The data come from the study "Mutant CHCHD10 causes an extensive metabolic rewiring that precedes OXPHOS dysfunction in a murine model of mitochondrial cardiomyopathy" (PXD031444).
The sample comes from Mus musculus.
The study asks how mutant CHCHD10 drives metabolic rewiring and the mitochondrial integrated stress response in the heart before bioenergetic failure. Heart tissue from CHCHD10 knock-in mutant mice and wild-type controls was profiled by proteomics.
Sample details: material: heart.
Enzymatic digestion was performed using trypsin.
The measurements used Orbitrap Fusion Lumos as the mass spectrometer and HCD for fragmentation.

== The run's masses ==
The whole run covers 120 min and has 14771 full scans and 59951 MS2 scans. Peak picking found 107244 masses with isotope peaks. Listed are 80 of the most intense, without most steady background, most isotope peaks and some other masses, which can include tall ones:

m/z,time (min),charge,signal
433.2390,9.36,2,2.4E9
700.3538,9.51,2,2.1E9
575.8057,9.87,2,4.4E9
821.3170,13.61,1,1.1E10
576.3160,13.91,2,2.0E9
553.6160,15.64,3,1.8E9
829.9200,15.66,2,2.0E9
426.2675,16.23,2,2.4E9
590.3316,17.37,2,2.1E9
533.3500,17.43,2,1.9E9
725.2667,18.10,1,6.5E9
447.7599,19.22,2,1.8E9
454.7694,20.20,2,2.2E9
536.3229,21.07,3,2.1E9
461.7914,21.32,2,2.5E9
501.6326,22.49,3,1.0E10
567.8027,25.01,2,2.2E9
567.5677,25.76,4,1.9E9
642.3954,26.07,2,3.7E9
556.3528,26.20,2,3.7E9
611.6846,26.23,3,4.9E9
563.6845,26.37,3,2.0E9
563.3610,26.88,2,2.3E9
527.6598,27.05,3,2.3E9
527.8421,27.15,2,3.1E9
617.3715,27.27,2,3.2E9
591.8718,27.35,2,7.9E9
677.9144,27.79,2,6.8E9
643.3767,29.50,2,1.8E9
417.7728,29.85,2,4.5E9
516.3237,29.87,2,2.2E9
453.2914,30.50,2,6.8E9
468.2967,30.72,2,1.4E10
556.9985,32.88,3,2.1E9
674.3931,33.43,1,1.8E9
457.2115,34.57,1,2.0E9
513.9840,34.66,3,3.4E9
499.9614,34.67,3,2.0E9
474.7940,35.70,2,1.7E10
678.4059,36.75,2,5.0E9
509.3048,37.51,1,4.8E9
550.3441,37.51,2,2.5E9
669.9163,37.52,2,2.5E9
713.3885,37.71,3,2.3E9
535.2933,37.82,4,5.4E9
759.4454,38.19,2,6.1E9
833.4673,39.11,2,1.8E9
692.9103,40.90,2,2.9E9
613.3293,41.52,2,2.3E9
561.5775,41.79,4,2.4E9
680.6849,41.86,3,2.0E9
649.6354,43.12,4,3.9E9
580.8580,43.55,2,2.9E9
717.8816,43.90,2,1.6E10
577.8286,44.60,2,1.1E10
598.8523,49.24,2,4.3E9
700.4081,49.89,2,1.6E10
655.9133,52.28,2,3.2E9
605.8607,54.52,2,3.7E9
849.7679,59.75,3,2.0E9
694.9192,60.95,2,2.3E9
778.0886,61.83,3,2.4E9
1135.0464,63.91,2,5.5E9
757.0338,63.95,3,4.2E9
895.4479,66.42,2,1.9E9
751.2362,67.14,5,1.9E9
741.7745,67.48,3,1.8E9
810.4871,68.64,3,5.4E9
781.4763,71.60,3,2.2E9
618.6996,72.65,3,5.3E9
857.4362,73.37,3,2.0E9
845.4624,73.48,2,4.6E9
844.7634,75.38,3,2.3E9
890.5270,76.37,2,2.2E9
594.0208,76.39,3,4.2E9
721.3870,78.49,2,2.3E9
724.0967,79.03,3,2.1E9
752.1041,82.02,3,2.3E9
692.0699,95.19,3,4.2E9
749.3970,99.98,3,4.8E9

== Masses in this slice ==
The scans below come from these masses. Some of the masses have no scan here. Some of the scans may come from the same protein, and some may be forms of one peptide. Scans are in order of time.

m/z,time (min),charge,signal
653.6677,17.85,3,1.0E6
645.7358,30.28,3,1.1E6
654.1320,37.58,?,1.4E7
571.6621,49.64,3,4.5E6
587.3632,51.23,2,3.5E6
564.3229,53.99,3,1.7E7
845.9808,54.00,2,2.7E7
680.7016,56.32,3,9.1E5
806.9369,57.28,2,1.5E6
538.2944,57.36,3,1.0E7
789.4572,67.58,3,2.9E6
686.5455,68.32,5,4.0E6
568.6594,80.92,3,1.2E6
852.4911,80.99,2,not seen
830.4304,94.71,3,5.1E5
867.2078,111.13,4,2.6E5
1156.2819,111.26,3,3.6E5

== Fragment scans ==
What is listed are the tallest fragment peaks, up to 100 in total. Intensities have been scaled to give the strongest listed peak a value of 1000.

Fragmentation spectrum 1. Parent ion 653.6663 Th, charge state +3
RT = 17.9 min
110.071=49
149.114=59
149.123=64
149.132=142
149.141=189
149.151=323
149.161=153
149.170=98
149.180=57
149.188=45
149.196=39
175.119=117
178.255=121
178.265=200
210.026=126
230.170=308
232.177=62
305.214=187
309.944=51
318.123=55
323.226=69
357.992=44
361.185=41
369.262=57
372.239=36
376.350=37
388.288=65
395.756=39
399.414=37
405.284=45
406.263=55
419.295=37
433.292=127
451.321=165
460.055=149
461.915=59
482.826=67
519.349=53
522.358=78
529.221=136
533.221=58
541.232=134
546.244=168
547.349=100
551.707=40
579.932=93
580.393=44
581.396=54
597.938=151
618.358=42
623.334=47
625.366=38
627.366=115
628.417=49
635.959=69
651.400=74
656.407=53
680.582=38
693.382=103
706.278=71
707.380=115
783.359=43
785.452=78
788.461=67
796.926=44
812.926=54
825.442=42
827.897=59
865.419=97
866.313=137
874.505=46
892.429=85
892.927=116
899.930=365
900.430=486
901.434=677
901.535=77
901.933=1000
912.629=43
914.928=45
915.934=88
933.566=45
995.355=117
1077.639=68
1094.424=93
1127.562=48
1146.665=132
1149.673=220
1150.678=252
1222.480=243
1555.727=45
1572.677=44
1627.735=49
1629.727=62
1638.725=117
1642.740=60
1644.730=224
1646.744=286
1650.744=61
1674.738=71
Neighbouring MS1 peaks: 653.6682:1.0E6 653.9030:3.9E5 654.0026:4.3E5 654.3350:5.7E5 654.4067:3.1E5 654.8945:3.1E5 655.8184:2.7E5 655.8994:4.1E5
Potential peptides: {"[+304.2071]-K[+304.2071]GAVEC[+57.0215]C[+57.0215]PNC[+57.0215]R": "99%"}
Fragment annotation: 175.119 [y1+]; 305.214 [cleaved tag]; 318.123 [y2-NH3+]; 369.262 [b1++]; 433.292 [b3++]; 482.826 [b4++]; 529.221 [y4-NH3+]; 546.244 [y4+]; 547.349 [b5++]; 618.358 [b6-H2O++]; 627.366 [b6++]; 706.278 [y5+]; 707.380 [b7++]; 812.926 [b9++]; 866.313 [y6+]; 995.355 [y7+]; 1094.424 [y8+]; 1222.480 [y10+]

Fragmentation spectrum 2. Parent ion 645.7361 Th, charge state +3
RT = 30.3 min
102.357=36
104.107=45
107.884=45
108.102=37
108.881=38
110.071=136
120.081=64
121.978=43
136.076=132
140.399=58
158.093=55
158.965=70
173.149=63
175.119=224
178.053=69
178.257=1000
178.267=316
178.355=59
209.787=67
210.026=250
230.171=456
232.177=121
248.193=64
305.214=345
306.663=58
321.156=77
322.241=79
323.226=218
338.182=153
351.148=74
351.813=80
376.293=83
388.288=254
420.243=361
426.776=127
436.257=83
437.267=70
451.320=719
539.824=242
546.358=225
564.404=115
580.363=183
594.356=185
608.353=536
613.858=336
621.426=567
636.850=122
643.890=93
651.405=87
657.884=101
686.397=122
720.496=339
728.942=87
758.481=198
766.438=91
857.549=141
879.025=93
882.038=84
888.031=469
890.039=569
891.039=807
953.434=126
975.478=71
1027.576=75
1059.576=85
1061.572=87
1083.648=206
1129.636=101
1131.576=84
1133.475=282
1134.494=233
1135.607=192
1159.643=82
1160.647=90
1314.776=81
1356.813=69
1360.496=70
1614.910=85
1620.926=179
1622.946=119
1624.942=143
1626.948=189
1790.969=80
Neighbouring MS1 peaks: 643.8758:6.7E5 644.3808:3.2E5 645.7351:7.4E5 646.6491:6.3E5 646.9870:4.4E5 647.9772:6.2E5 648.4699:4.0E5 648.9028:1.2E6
Potential peptides: {"[+304.2071]-DK[+304.2071]PEHVGLK[+304.2071]": "99%"}
Fragment annotation: 110.071 [immonium H]; 305.214 [cleaved tag]; 420.243 [b1+]; 426.776 [b2++]; 451.320 [y1+]; 539.824 [b4++]; 564.404 [y2+]; 608.353 [b5++]; 621.426 [y3+]; 657.884 [b6++]; 686.397 [b7++]; 720.496 [y4+]; 758.481 [y8++]; 857.549 [y5+]; 1083.648 [y7+]; 1314.776 [b6+]

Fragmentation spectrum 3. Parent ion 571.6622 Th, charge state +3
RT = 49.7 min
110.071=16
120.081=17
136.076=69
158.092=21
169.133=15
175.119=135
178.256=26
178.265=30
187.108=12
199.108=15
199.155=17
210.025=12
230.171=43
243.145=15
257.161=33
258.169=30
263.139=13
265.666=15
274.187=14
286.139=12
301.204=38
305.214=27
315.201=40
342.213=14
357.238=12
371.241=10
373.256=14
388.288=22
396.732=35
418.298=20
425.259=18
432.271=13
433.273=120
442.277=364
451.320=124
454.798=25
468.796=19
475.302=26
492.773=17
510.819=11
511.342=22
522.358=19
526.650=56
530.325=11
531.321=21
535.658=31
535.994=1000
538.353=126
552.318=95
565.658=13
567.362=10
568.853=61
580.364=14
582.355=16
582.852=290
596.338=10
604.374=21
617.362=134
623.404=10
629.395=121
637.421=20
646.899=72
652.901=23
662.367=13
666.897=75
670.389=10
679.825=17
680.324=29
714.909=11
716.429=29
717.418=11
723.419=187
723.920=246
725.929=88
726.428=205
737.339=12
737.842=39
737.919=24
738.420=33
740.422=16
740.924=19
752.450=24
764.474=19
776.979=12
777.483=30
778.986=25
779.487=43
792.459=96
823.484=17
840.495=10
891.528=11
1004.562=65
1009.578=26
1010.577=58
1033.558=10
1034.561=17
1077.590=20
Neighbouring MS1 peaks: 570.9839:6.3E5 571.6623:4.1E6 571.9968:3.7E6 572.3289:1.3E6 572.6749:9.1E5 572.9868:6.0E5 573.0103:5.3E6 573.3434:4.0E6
Potential peptides: {"[+304.2071]-QPVYDTTIRTGR at M+2": "50%"}
Fragment annotation: 136.076 [immonium Y]; 158.092 [y1-NH3+]; 175.119 [y1+]; 305.214 [cleaved tag]; 433.273 [b1+]; 530.325 [b2+]; 629.395 [b3+]; 792.459 [b4+]

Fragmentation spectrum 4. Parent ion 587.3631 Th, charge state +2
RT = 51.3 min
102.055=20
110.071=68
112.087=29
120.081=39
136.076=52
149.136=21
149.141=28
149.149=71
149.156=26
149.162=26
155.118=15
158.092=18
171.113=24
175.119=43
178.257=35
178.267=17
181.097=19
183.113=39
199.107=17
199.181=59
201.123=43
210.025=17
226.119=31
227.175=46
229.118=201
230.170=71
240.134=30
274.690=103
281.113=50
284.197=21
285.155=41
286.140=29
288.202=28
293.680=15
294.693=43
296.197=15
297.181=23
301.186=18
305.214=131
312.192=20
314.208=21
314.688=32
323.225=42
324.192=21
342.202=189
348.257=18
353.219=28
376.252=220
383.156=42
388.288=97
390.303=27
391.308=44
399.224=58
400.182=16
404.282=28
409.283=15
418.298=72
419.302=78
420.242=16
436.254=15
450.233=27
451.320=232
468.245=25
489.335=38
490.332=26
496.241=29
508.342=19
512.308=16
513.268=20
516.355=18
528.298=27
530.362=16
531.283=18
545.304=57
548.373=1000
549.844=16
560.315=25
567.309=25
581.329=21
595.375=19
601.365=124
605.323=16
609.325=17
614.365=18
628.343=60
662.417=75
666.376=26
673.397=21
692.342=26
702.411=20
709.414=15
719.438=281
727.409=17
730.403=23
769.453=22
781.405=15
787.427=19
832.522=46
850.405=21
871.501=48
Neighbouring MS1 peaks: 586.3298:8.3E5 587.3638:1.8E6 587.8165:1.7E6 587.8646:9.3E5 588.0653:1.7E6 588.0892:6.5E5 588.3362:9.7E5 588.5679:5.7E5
Potential peptides: {"LDLLGNPK[+304.2071]": "99%"}
Fragment annotation: 171.113 [LG internal]; 199.181 [LL-CO internal]; 201.123 [a2+]; 227.175 [LL internal]; 229.118 [b2+]; 284.197 [LLG internal]; 285.155 [LGN internal]; 305.214 [cleaved tag]; 314.208 [a3+]; 324.192 [b3-H2O+]; 342.202 [b3+]; 399.224 [DLLG internal]; 451.320 [y1+]; 512.308 [b5+]; 530.362 [y2-H2O+]; 548.373 [y2+]; 609.325 [b6-NH3+]; 662.417 [y3+]; 702.411 [y4-NH3+]; 719.438 [y4+]; 832.522 [y5+]

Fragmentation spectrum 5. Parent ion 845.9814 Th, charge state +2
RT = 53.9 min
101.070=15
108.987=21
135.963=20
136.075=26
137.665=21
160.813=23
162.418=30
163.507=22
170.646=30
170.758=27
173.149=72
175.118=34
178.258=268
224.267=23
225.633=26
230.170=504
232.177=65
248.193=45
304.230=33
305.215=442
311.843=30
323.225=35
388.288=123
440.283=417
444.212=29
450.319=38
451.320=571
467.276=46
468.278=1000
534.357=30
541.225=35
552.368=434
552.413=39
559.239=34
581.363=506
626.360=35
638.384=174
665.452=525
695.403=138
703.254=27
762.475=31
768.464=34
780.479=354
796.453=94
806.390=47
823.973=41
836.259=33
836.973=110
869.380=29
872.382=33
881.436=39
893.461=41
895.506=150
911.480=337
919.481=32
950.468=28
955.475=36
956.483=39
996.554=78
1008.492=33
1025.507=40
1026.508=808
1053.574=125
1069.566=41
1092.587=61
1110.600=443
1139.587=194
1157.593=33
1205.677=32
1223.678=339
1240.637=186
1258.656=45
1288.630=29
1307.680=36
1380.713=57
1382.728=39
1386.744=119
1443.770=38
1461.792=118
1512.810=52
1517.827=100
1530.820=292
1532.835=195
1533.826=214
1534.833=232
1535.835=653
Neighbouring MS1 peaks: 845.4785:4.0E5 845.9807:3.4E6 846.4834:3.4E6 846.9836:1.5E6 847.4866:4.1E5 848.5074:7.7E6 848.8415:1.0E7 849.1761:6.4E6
Potential peptides: {"[+304.2071]-YLGGTDDLTK[+304.2071]": "99%"}
Fragment annotation: 136.075 [immonium Y]; 305.215 [cleaved tag]; 440.283 [a1+]; 451.320 [y1+]; 468.278 [b1+]; 534.357 [y2-H2O+]; 552.368 [y2+]; 581.363 [b2+]; 638.384 [b3+]; 665.452 [y3+]; 695.403 [b4+]; 762.475 [y4-H2O+]; 780.479 [y4+]; 796.453 [b5+]; 836.973 [precursor-H2O++]; 893.461 [b6-H2O+]; 895.506 [y5+]; 911.480 [b6+]; 996.554 [y6+]; 1008.492 [b7-H2O+]; 1026.508 [b7+]; 1053.574 [y7+]; 1092.587 [y8-H2O+]; 1110.600 [y8+]; 1139.587 [b8+]; 1205.677 [y9-H2O+]; 1223.678 [y9+]; 1240.637 [b9+]

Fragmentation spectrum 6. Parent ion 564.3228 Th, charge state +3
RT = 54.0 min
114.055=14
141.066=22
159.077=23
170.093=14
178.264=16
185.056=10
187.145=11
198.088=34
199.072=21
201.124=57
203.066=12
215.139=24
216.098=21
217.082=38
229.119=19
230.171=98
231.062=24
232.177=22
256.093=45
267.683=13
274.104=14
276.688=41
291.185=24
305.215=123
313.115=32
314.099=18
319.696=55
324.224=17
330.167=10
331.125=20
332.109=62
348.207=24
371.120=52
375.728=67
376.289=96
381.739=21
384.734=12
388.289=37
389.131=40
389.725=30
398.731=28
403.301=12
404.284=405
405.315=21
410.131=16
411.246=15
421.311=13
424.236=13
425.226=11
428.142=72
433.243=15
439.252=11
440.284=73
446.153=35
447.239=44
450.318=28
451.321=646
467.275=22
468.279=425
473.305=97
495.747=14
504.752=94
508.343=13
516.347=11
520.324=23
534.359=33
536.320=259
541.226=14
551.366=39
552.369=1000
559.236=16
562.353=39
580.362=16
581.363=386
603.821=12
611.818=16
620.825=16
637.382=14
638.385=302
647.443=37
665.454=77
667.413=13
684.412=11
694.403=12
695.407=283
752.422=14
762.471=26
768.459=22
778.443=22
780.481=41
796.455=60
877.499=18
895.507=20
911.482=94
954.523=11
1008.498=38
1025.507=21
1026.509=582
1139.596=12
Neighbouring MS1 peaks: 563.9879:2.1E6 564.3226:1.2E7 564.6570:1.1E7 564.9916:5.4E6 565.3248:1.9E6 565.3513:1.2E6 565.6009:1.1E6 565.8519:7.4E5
Same neutral mass as scan 5, at another charge and at about the same time. Shared peaks include scan 5's b6+, b7+, b8+, y1+, y2+, y3+, y4+ and y5+.
Potential peptides: {"[+304.2071]-YLGGTDDLTK[+304.2071]": "99%"}
Fragment annotation: 141.066 [GT-H2O internal]; 159.077 [GT internal]; 187.145 [LT-CO internal]; 198.088 [GGT-H2O internal]; 199.072 [TD-H2O internal]; 201.124 [DL-CO internal]; 203.066 [DD-CO internal]; 215.139 [LT internal]; 216.098 [GGT internal]; 217.082 [TD internal]; 229.119 [DL internal]; 231.062 [DD internal]; 256.093 [GTD-H2O internal]; 267.683 [y2-H2O++]; 274.104 [GTD internal]; 276.688 [y2++]; 305.215 [cleaved tag]; 314.099 [TDD-H2O internal]; 324.224 [y3-H2O++]; 330.167 [DLT internal]; 331.125 [GGTD internal]; 332.109 [TDD internal]; 381.739 [y4-H2O++]; 389.131 [GTDD internal]; 439.252 [y5-H2O++]; 440.284 [a1+]; 451.321 [y1+]; 468.279 [b1+]; 534.359 [y2-H2O+]; 552.369 [y2+]; 581.363 [b2+]; 638.385 [b3+]; 647.443 [y3-H2O+]; 665.454 [y3+]; 667.413 [a4+]; 695.407 [b4+]; 762.471 [y4-H2O+]; 768.459 [a5+]; 778.443 [b5-H2O+]; 780.481 [y4+]; 796.455 [b5+]; 877.499 [y5-H2O+]; 895.507 [y5+]; 911.482 [b6+]; 1008.498 [b7-H2O+]; 1026.509 [b7+]; 1139.596 [b8+]

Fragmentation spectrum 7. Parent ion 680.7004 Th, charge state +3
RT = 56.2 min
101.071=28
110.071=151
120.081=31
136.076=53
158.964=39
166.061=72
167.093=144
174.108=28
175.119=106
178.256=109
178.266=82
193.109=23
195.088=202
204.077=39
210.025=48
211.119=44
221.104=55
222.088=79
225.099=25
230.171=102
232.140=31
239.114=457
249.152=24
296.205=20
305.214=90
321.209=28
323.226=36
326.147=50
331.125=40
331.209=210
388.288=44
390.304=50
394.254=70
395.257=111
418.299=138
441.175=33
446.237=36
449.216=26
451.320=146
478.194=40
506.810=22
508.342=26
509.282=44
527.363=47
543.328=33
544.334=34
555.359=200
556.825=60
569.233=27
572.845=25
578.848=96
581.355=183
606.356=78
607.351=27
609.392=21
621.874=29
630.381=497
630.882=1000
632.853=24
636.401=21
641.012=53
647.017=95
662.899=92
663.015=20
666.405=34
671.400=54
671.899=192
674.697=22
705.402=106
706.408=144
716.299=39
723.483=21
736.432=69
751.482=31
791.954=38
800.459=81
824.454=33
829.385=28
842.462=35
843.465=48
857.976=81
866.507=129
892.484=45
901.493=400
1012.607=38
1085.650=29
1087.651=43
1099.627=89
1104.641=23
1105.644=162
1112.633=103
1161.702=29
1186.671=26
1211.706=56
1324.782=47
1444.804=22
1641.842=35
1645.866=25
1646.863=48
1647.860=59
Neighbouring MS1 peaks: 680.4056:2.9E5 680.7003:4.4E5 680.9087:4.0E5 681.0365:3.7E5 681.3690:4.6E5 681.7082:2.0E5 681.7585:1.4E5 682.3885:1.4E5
Potential peptides: {"THSDQFLVSFK[+304.2071]DVGR": "99%"}
Fragment annotation: 101.071 [immonium Q]; 110.071 [immonium H]; 120.081 [immonium F]; 175.119 [y1+]; 211.119 [a2+]; 221.104 [b2-H2O+]; 232.140 [y2+]; 239.114 [b2+]; 305.214 [cleaved tag]; 326.147 [b3+]; 331.125 [SDQ internal]; 331.209 [y3+]; 441.175 [b4+]; 446.237 [y4+]; 478.194 [SDQF internal]; 556.825 [y7++]; 569.233 [b5+]; 606.356 [y8++]; 647.017 [y14+++]; 662.899 [y9++]; 674.697 [precursor-H2O+++]; 716.299 [b6+]; 736.432 [y10++]; 791.954 [y11-NH3++]; 800.459 [y11++]; 829.385 [b7+]; 857.976 [y12++]; 892.484 [y13-H2O++]; 901.493 [y13++]; 1112.633 [y7+]; 1211.706 [y8+]; 1324.782 [y9+]

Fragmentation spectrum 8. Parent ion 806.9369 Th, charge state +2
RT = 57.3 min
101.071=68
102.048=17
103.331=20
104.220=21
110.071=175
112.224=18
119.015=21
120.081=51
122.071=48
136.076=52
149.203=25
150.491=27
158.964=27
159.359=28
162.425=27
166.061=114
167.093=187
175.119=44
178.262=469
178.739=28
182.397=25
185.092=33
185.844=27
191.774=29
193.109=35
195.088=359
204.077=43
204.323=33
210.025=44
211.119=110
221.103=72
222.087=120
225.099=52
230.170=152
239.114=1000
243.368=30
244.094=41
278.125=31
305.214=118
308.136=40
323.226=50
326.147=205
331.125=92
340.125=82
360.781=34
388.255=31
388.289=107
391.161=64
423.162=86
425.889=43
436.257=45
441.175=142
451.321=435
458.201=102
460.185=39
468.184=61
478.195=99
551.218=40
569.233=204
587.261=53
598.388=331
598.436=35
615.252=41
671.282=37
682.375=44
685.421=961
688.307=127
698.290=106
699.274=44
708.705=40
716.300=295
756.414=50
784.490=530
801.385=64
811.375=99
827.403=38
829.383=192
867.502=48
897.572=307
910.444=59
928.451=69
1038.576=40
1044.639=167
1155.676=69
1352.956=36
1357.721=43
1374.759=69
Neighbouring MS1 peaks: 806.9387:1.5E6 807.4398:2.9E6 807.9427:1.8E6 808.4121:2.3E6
Relative to scan 7, the neutral mass is about 427.22 Da lighter. The peaks in common include scan 7's b2+, b3+, b4+, b5+, b6+ and b7+. Moved by the same mass: that scan's y7+ to 685.421 (y3+ here), y8+ to 784.490 (y4+ here), y9+ to 897.572 (y5+ here).
Potential peptides: {"THSDQFLVSFK[+304.2071]": "99%"}
Fragment annotation: 101.071 [immonium Q]; 110.071 [immonium H]; 120.081 [immonium F]; 211.119 [a2+]; 221.103 [b2-H2O+]; 225.099 [HS internal]; 239.114 [b2+]; 244.094 [DQ internal]; 305.214 [cleaved tag]; 308.136 [b3-H2O+]; 326.147 [b3+]; 331.125 [SDQ internal]; 340.125 [HSD internal]; 391.161 [DQF internal]; 423.162 [b4-H2O+]; 441.175 [b4+]; 451.321 [y1+]; 468.184 [HSDQ internal]; 478.195 [SDQF internal]; 551.218 [b5-H2O+]; 569.233 [b5+]; 598.388 [y2+]; 685.421 [y3+]; 688.307 [a6+]; 698.290 [b6-H2O+]; 699.274 [b6-NH3+]; 716.300 [b6+]; 756.414 [y10++]; 784.490 [y4+]; 801.385 [a7+]; 811.375 [b7-H2O+]; 829.383 [b7+]; 897.572 [y5+]; 910.444 [b8-H2O+]; 928.451 [b8+]; 1044.639 [y6+]; 1155.676 [y7-NH3+]; 1357.721 [y9-NH3+]; 1374.759 [y9+]

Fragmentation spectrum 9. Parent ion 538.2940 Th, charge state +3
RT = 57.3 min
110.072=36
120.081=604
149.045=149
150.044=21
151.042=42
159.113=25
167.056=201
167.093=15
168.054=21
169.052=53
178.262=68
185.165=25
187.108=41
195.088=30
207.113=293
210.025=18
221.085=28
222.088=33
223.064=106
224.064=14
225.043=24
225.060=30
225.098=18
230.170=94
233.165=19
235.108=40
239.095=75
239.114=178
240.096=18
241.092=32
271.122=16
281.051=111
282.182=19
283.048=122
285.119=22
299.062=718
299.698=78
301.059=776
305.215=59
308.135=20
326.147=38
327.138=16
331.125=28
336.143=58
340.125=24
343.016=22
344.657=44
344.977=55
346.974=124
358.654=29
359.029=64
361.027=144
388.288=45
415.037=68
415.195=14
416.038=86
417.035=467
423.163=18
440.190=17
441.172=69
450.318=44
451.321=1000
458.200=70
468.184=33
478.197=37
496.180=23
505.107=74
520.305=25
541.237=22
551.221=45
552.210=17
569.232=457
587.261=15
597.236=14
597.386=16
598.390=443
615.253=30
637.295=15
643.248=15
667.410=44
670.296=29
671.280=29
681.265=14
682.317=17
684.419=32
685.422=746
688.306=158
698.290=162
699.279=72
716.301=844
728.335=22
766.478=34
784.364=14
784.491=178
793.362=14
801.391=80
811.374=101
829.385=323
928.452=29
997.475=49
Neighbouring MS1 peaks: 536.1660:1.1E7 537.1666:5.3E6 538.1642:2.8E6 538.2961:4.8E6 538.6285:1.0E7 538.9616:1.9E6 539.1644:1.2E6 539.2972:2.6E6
The same neutral mass as scan 8, in a different charge state and at about the same time. Recurring here: that scan's b5+, b6+, b7+, b8+, y1+, y2+, y3+ and y4+.
Potential peptides: {"THSDQFLVSFK[+304.2071]": "99%"}
Fragment annotation: 110.072 [immonium H]; 120.081 [immonium F]; 159.113 [VS-CO internal]; 187.108 [VS internal]; 207.113 [SF-CO internal]; 225.098 [HS internal]; 235.108 [SF internal]; 239.114 [b2+]; 285.119 [b5++]; 299.698 [y2++]; 305.215 [cleaved tag]; 308.135 [b3-H2O+]; 326.147 [b3+]; 331.125 [SDQ internal]; 340.125 [HSD internal]; 358.654 [b6++]; 415.195 [b7++]; 423.163 [b4-H2O+]; 441.172 [b4+]; 451.321 [y1+]; 468.184 [HSDQ internal]; 478.197 [SDQF internal]; 541.237 [a5+]; 551.221 [b5-H2O+]; 552.210 [b5-NH3+]; 569.232 [b5+]; 598.390 [y2+]; 667.410 [y3-H2O+]; 685.422 [y3+]; 688.306 [a6+]; 698.290 [b6-H2O+]; 699.279 [b6-NH3+]; 716.301 [b6+]; 766.478 [y4-H2O+]; 784.491 [y4+]; 801.391 [a7+]; 811.374 [b7-H2O+]; 829.385 [b7+]; 928.452 [b8+]; 997.475 [b9-H2O+]

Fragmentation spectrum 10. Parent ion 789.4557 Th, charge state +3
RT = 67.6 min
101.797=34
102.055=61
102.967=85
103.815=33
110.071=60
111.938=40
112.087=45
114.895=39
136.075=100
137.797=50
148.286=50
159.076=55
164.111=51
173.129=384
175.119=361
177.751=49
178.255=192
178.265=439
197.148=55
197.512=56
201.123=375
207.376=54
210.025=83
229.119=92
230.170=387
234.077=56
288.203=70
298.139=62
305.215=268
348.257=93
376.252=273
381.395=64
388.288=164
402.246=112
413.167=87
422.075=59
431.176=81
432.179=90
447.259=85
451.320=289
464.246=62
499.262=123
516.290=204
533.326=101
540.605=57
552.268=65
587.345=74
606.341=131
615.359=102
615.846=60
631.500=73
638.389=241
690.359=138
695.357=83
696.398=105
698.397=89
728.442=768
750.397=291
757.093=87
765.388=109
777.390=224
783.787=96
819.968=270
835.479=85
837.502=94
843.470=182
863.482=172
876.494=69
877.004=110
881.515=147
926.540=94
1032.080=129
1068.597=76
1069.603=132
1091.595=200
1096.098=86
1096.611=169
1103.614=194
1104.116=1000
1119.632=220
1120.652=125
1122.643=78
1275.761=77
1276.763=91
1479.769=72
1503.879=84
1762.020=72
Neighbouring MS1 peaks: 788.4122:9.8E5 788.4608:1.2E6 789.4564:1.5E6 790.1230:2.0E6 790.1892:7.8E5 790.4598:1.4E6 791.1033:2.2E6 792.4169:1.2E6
Potential peptides: {"[+304.2071]-ATESGILDK[+304.2071]DLVNNLR": "99%"}
Fragment annotation: 102.055 [immonium E]; 112.087 [immonium R-NH3]; 175.119 [y1+]; 288.203 [y2+]; 305.215 [cleaved tag]; 348.257 [a1+]; 376.252 [b1+]; 402.246 [y3+]; 499.262 [y4-NH3+]; 516.290 [y4+]; 606.341 [b3+]; 615.359 [y5+]; 638.389 [y8++]; 728.442 [y6+]; 750.397 [b5+]; 783.787 [precursor-NH3+++]; 819.968 [b10++]; 837.502 [y12++]; 843.470 [y7+]; 863.482 [b6+]; 1091.595 [b8+]; 1275.761 [y8+]; 1276.763 [y8+ isotope]; 1503.879 [y10+]

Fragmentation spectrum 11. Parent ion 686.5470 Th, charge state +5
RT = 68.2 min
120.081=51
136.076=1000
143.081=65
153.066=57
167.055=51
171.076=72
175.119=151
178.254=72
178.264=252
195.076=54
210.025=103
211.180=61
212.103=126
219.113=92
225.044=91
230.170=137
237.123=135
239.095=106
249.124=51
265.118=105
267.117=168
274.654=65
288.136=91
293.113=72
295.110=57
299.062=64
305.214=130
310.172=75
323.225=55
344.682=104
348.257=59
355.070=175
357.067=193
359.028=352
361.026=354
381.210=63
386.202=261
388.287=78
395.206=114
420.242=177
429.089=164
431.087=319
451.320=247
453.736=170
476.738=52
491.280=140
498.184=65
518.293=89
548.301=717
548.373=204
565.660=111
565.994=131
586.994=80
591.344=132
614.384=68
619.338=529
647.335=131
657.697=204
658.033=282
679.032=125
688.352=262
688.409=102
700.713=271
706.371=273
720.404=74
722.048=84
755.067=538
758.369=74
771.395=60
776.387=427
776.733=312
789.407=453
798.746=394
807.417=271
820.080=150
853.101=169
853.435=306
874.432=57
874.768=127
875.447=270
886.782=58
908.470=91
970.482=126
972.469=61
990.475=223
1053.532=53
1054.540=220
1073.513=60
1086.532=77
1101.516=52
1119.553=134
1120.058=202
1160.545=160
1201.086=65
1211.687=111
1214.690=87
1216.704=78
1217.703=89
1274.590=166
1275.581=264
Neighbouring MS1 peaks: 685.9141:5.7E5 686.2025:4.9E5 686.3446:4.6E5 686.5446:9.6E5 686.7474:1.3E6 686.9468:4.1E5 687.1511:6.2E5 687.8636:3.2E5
Potential peptides: {"[+304.2071]-DAGASTYMYEFEYRPSFVSAM[+15.9949]RPK[+304.2071] at M+1": "95%"}
Fragment annotation: 120.081 [immonium F]; 136.076 [immonium Y]; 305.214 [cleaved tag]; 420.242 [b1+]; 451.320 [y1+]; 491.280 [b2+]; 548.301 [b3+]; 548.373 [y2+]; 586.994 [y12+++]; 591.344 [a4+]; 619.338 [b4+]; 679.032 [y14+++]; 688.409 [y10-CH4SO++]; 706.371 [b5+]; 720.404 [y10++]; 722.048 [y15+++]; 789.407 [b6-H2O+]; 807.417 [b6+]; 820.080 [y17+++]; 874.432 [y18+++]; 874.768 [y18+++ isotope]; 970.482 [b7+]; 1101.516 [b8+]

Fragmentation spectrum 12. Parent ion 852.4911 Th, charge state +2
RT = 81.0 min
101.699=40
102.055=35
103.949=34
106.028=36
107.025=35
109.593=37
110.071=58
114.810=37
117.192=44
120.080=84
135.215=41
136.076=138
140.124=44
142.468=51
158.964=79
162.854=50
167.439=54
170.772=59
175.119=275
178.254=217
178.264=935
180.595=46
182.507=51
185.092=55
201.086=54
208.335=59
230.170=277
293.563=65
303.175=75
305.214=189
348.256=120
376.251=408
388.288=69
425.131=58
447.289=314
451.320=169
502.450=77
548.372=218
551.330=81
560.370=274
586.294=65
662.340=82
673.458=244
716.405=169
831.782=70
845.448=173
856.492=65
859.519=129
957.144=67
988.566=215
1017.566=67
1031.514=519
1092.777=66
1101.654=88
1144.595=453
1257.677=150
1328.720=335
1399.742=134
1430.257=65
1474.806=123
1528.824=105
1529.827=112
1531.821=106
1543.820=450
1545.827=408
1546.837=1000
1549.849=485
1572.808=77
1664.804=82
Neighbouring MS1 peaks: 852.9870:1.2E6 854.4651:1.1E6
Potential peptides: {"[+304.2071]-AALLGEELASAAGAR": "90%"}
Fragment annotation: 102.055 [immonium E]; 175.119 [y1+]; 303.175 [y3+]; 305.214 [cleaved tag]; 348.256 [a1+]; 376.251 [b1+]; 447.289 [b2+]; 560.370 [b3+]; 586.294 [y7-NH3+]; 673.458 [b4+]; 716.405 [y8+]; 845.448 [y9+]; 859.519 [b6+]; 988.566 [b7+]; 1031.514 [y11+]; 1101.654 [b8+]; 1144.595 [y12+]; 1257.677 [y13+]; 1328.720 [y14+]; 1529.827 [b14+]

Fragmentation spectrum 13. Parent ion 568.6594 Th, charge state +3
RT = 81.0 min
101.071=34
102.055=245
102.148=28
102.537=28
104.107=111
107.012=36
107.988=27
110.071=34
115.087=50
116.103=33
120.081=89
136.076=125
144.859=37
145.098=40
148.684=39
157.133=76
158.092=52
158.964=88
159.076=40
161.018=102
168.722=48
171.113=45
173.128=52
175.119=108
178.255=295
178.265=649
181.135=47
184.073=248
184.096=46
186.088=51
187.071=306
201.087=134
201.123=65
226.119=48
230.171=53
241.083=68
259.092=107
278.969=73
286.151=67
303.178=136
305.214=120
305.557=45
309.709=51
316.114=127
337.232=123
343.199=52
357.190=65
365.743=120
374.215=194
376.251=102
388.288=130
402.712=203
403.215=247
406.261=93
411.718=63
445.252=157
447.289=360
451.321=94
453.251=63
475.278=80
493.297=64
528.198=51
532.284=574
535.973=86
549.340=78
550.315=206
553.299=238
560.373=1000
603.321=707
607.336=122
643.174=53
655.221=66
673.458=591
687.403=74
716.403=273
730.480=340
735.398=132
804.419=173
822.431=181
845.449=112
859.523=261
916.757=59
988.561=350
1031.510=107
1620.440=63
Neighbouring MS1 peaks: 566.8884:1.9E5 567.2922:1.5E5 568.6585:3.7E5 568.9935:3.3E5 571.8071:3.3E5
The same neutral mass as scan 12, at another charge and at about the same time. The peaks in common include that scan's b4+, b6+, b7+, y1+, y3+, y8+, y9+ and y11+.
Potential peptides: {"[+304.2071]-AALLGEELASAAGAR": "99%"}
Fragment annotation: 102.055 [immonium E]; 158.092 [y1-NH3+]; 159.076 [AS internal]; 171.113 [LG internal]; 175.119 [y1+]; 187.071 [GE internal]; 241.083 [EE-H2O internal]; 259.092 [EE internal]; 286.151 [y3-NH3+]; 303.178 [y3+]; 305.214 [cleaved tag]; 316.114 [GEE internal]; 343.199 [LASA internal]; 357.190 [y4-NH3+]; 374.215 [y4+]; 376.251 [b1+]; 445.252 [y5+]; 447.289 [b2+]; 532.284 [y6+]; 560.373 [b3+]; 603.321 [y7+]; 673.458 [b4+]; 716.403 [y8+]; 730.480 [b5+]; 845.449 [y9+]; 859.523 [b6+]; 988.561 [b7+]; 1031.510 [y11+]

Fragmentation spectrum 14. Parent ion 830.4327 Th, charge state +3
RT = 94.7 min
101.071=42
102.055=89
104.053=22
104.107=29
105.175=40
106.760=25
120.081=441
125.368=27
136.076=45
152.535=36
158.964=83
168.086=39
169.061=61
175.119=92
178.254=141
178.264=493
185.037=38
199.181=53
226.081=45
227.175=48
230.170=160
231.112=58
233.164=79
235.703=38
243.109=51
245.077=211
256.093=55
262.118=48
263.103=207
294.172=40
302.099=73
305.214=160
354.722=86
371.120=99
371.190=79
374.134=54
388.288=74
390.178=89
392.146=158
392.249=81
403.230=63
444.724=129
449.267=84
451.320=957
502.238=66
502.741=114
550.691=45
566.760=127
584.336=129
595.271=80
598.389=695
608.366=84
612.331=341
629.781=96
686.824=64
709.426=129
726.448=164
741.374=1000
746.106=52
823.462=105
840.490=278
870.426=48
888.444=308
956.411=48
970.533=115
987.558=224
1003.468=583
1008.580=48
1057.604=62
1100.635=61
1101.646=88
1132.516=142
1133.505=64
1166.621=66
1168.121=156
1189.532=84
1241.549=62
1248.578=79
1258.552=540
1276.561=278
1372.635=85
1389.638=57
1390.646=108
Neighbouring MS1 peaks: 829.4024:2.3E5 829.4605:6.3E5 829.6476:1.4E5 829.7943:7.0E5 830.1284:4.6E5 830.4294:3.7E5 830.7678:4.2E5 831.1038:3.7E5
Potential peptides: {"[+304.2071]-SGYEFDEGSIIFNQFK[+304.2071]": "99%"}
Fragment annotation: 101.071 [immonium Q]; 102.055 [immonium E]; 120.081 [immonium F]; 136.076 [immonium Y]; 199.181 [II-CO internal]; 227.175 [II internal]; 243.109 [NQ internal]; 245.077 [DE internal]; 262.118 [FN internal]; 263.103 [FD internal]; 302.099 [DEG internal]; 305.214 [cleaved tag]; 374.134 [EFD-H2O internal]; 390.178 [FNQ internal]; 392.146 [EFD internal]; 392.249 [b1+]; 449.267 [b2+]; 451.320 [y1+]; 584.336 [a3+]; 598.389 [y2+]; 612.331 [b3+]; 709.426 [y3-NH3+]; 726.448 [y3+]; 741.374 [b4+]; 823.462 [y4-NH3+]; 840.490 [y4+]; 870.426 [b5-H2O+]; 888.444 [b5+]; 970.533 [y5-NH3+]; 987.558 [y5+]; 1003.468 [b6+]; 1100.635 [y6+]; 1132.516 [b7+]; 1189.532 [b8+]; 1248.578 [a9+]; 1258.552 [b9-H2O+]; 1276.561 [b9+]; 1389.638 [b10+]

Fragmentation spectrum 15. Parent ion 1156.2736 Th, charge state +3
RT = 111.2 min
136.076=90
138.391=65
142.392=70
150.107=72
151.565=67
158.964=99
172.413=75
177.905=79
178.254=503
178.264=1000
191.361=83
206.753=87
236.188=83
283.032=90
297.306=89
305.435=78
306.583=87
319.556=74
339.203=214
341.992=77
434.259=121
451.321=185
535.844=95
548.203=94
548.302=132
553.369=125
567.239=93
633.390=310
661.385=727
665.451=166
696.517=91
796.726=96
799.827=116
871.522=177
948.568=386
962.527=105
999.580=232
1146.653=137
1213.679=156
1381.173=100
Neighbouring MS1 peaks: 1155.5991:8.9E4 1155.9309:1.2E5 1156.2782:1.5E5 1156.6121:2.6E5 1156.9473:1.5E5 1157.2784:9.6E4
Potential peptides: {"[+304.2071]-ENIPLQFSEDC[+57.0215]LYLN[+0.9840]IYTPADLTK[+304.2071]": "60%", "[+304.2071]-ENIPLQFSEDC[+57.0215]LYLNIYTPADLTK[+304.2071] at M+1": "30%"}
The 1 Da shift has two readings: isotope or deamidation.
Fragment annotation for the first candidate: 136.076 [immonium Y]; 339.203 [PLQ internal]; 434.259 [b1+]; 451.321 [y1+]; 548.302 [b2+]; 633.390 [a3+]; 661.385 [b3+]; 665.451 [y3+]; 871.522 [b5+]; 948.568 [y6+]; 999.580 [b6+]; 1146.653 [b7+]

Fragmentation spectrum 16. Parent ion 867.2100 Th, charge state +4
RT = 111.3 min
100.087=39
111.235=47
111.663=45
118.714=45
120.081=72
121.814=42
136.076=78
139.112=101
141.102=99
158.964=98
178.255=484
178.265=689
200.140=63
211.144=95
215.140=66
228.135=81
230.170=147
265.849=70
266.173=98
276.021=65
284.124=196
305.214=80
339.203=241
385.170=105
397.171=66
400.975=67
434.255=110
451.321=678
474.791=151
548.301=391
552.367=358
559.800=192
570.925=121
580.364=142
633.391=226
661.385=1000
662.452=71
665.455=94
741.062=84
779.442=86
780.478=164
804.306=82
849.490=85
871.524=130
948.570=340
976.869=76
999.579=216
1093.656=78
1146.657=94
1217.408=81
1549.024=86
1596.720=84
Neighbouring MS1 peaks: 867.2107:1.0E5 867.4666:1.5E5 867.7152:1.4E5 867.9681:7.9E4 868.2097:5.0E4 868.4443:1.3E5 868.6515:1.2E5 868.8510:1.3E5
Potential peptides: {"[+304.2071]-ENIPLQFSEDC[+57.0215]LYLNIYTPADLTK[+304.2071]": "90%"}
Fragment annotation: 120.081 [immonium F]; 136.076 [immonium Y]; 200.140 [NI-CO internal]; 211.144 [IP internal]; 215.140 [LT internal]; 228.135 [NI internal]; 284.124 [PAD internal]; 305.214 [cleaved tag]; 339.203 [PLQ internal]; 385.170 [TPAD internal]; 434.255 [b1+]; 451.321 [y1+]; 474.791 [y6++]; 548.301 [b2+]; 552.367 [y2+]; 633.391 [a3+]; 661.385 [b3+]; 665.455 [y3+]; 780.478 [y4+]; 871.524 [b5+]; 948.570 [y6+]; 999.579 [b6+]; 1146.657 [b7+]

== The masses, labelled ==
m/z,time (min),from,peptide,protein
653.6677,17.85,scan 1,[+304.2071]-K[+304.2071]GAVEC[+57.0215]C[+57.0215]PNC[+57.0215]R,Dnaja1
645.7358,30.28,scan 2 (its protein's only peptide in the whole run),[+304.2071]-DK[+304.2071]PEHVGLK[+304.2071],Isca1 (rests on one peptide)
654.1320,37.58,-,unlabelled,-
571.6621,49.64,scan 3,[+304.2071]-QPVYDTTIRTGR at M+2 (only a guess),"Macf1, if the peptide is right"
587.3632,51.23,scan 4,LDLLGNPK[+304.2071],Ces1d
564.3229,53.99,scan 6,[+304.2071]-YLGGTDDLTK[+304.2071],Ces1d
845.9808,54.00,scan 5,[+304.2071]-YLGGTDDLTK[+304.2071],Ces1d
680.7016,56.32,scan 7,THSDQFLVSFK[+304.2071]DVGR,Atp5f1c
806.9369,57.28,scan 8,THSDQFLVSFK[+304.2071],Atp5f1c
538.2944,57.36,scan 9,THSDQFLVSFK[+304.2071],Atp5f1c
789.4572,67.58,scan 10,[+304.2071]-ATESGILDK[+304.2071]DLVNNLR,Macf1
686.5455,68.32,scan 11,[+304.2071]-DAGASTYMYEFEYRPSFVSAM[+15.9949]RPK[+304.2071] at M+1,Ces1d
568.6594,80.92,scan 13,[+304.2071]-AALLGEELASAAGAR,Calcoco1
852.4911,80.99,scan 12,[+304.2071]-AALLGEELASAAGAR,Calcoco1
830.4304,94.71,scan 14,[+304.2071]-SGYEFDEGSIIFNQFK[+304.2071],Atp5f1c
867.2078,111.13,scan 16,[+304.2071]-ENIPLQFSEDC[+57.0215]LYLNIYTPADLTK[+304.2071],Ces1d
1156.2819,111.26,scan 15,[+304.2071]-ENIPLQFSEDC[+57.0215]LYLN[+0.9840]IYTPADLTK[+304.2071] (uncertain),Ces1d

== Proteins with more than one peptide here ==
- Scans 4, 5, 6, 11, 15 and 16: 4 peptides of Carboxylesterase 1D (Ces1d, Q8VCT4). These scans cover residues 106-129, 305-312, 401-410 and 437-460 of its 565 residues.
- Scans 7, 8, 9 and 14: 3 peptides of ATP synthase F(1) complex subunit gamma, mitochondrial (Atp5f1c, Q91VR2). These scans cover residues 144-158 and 176-191 of its 298 residues.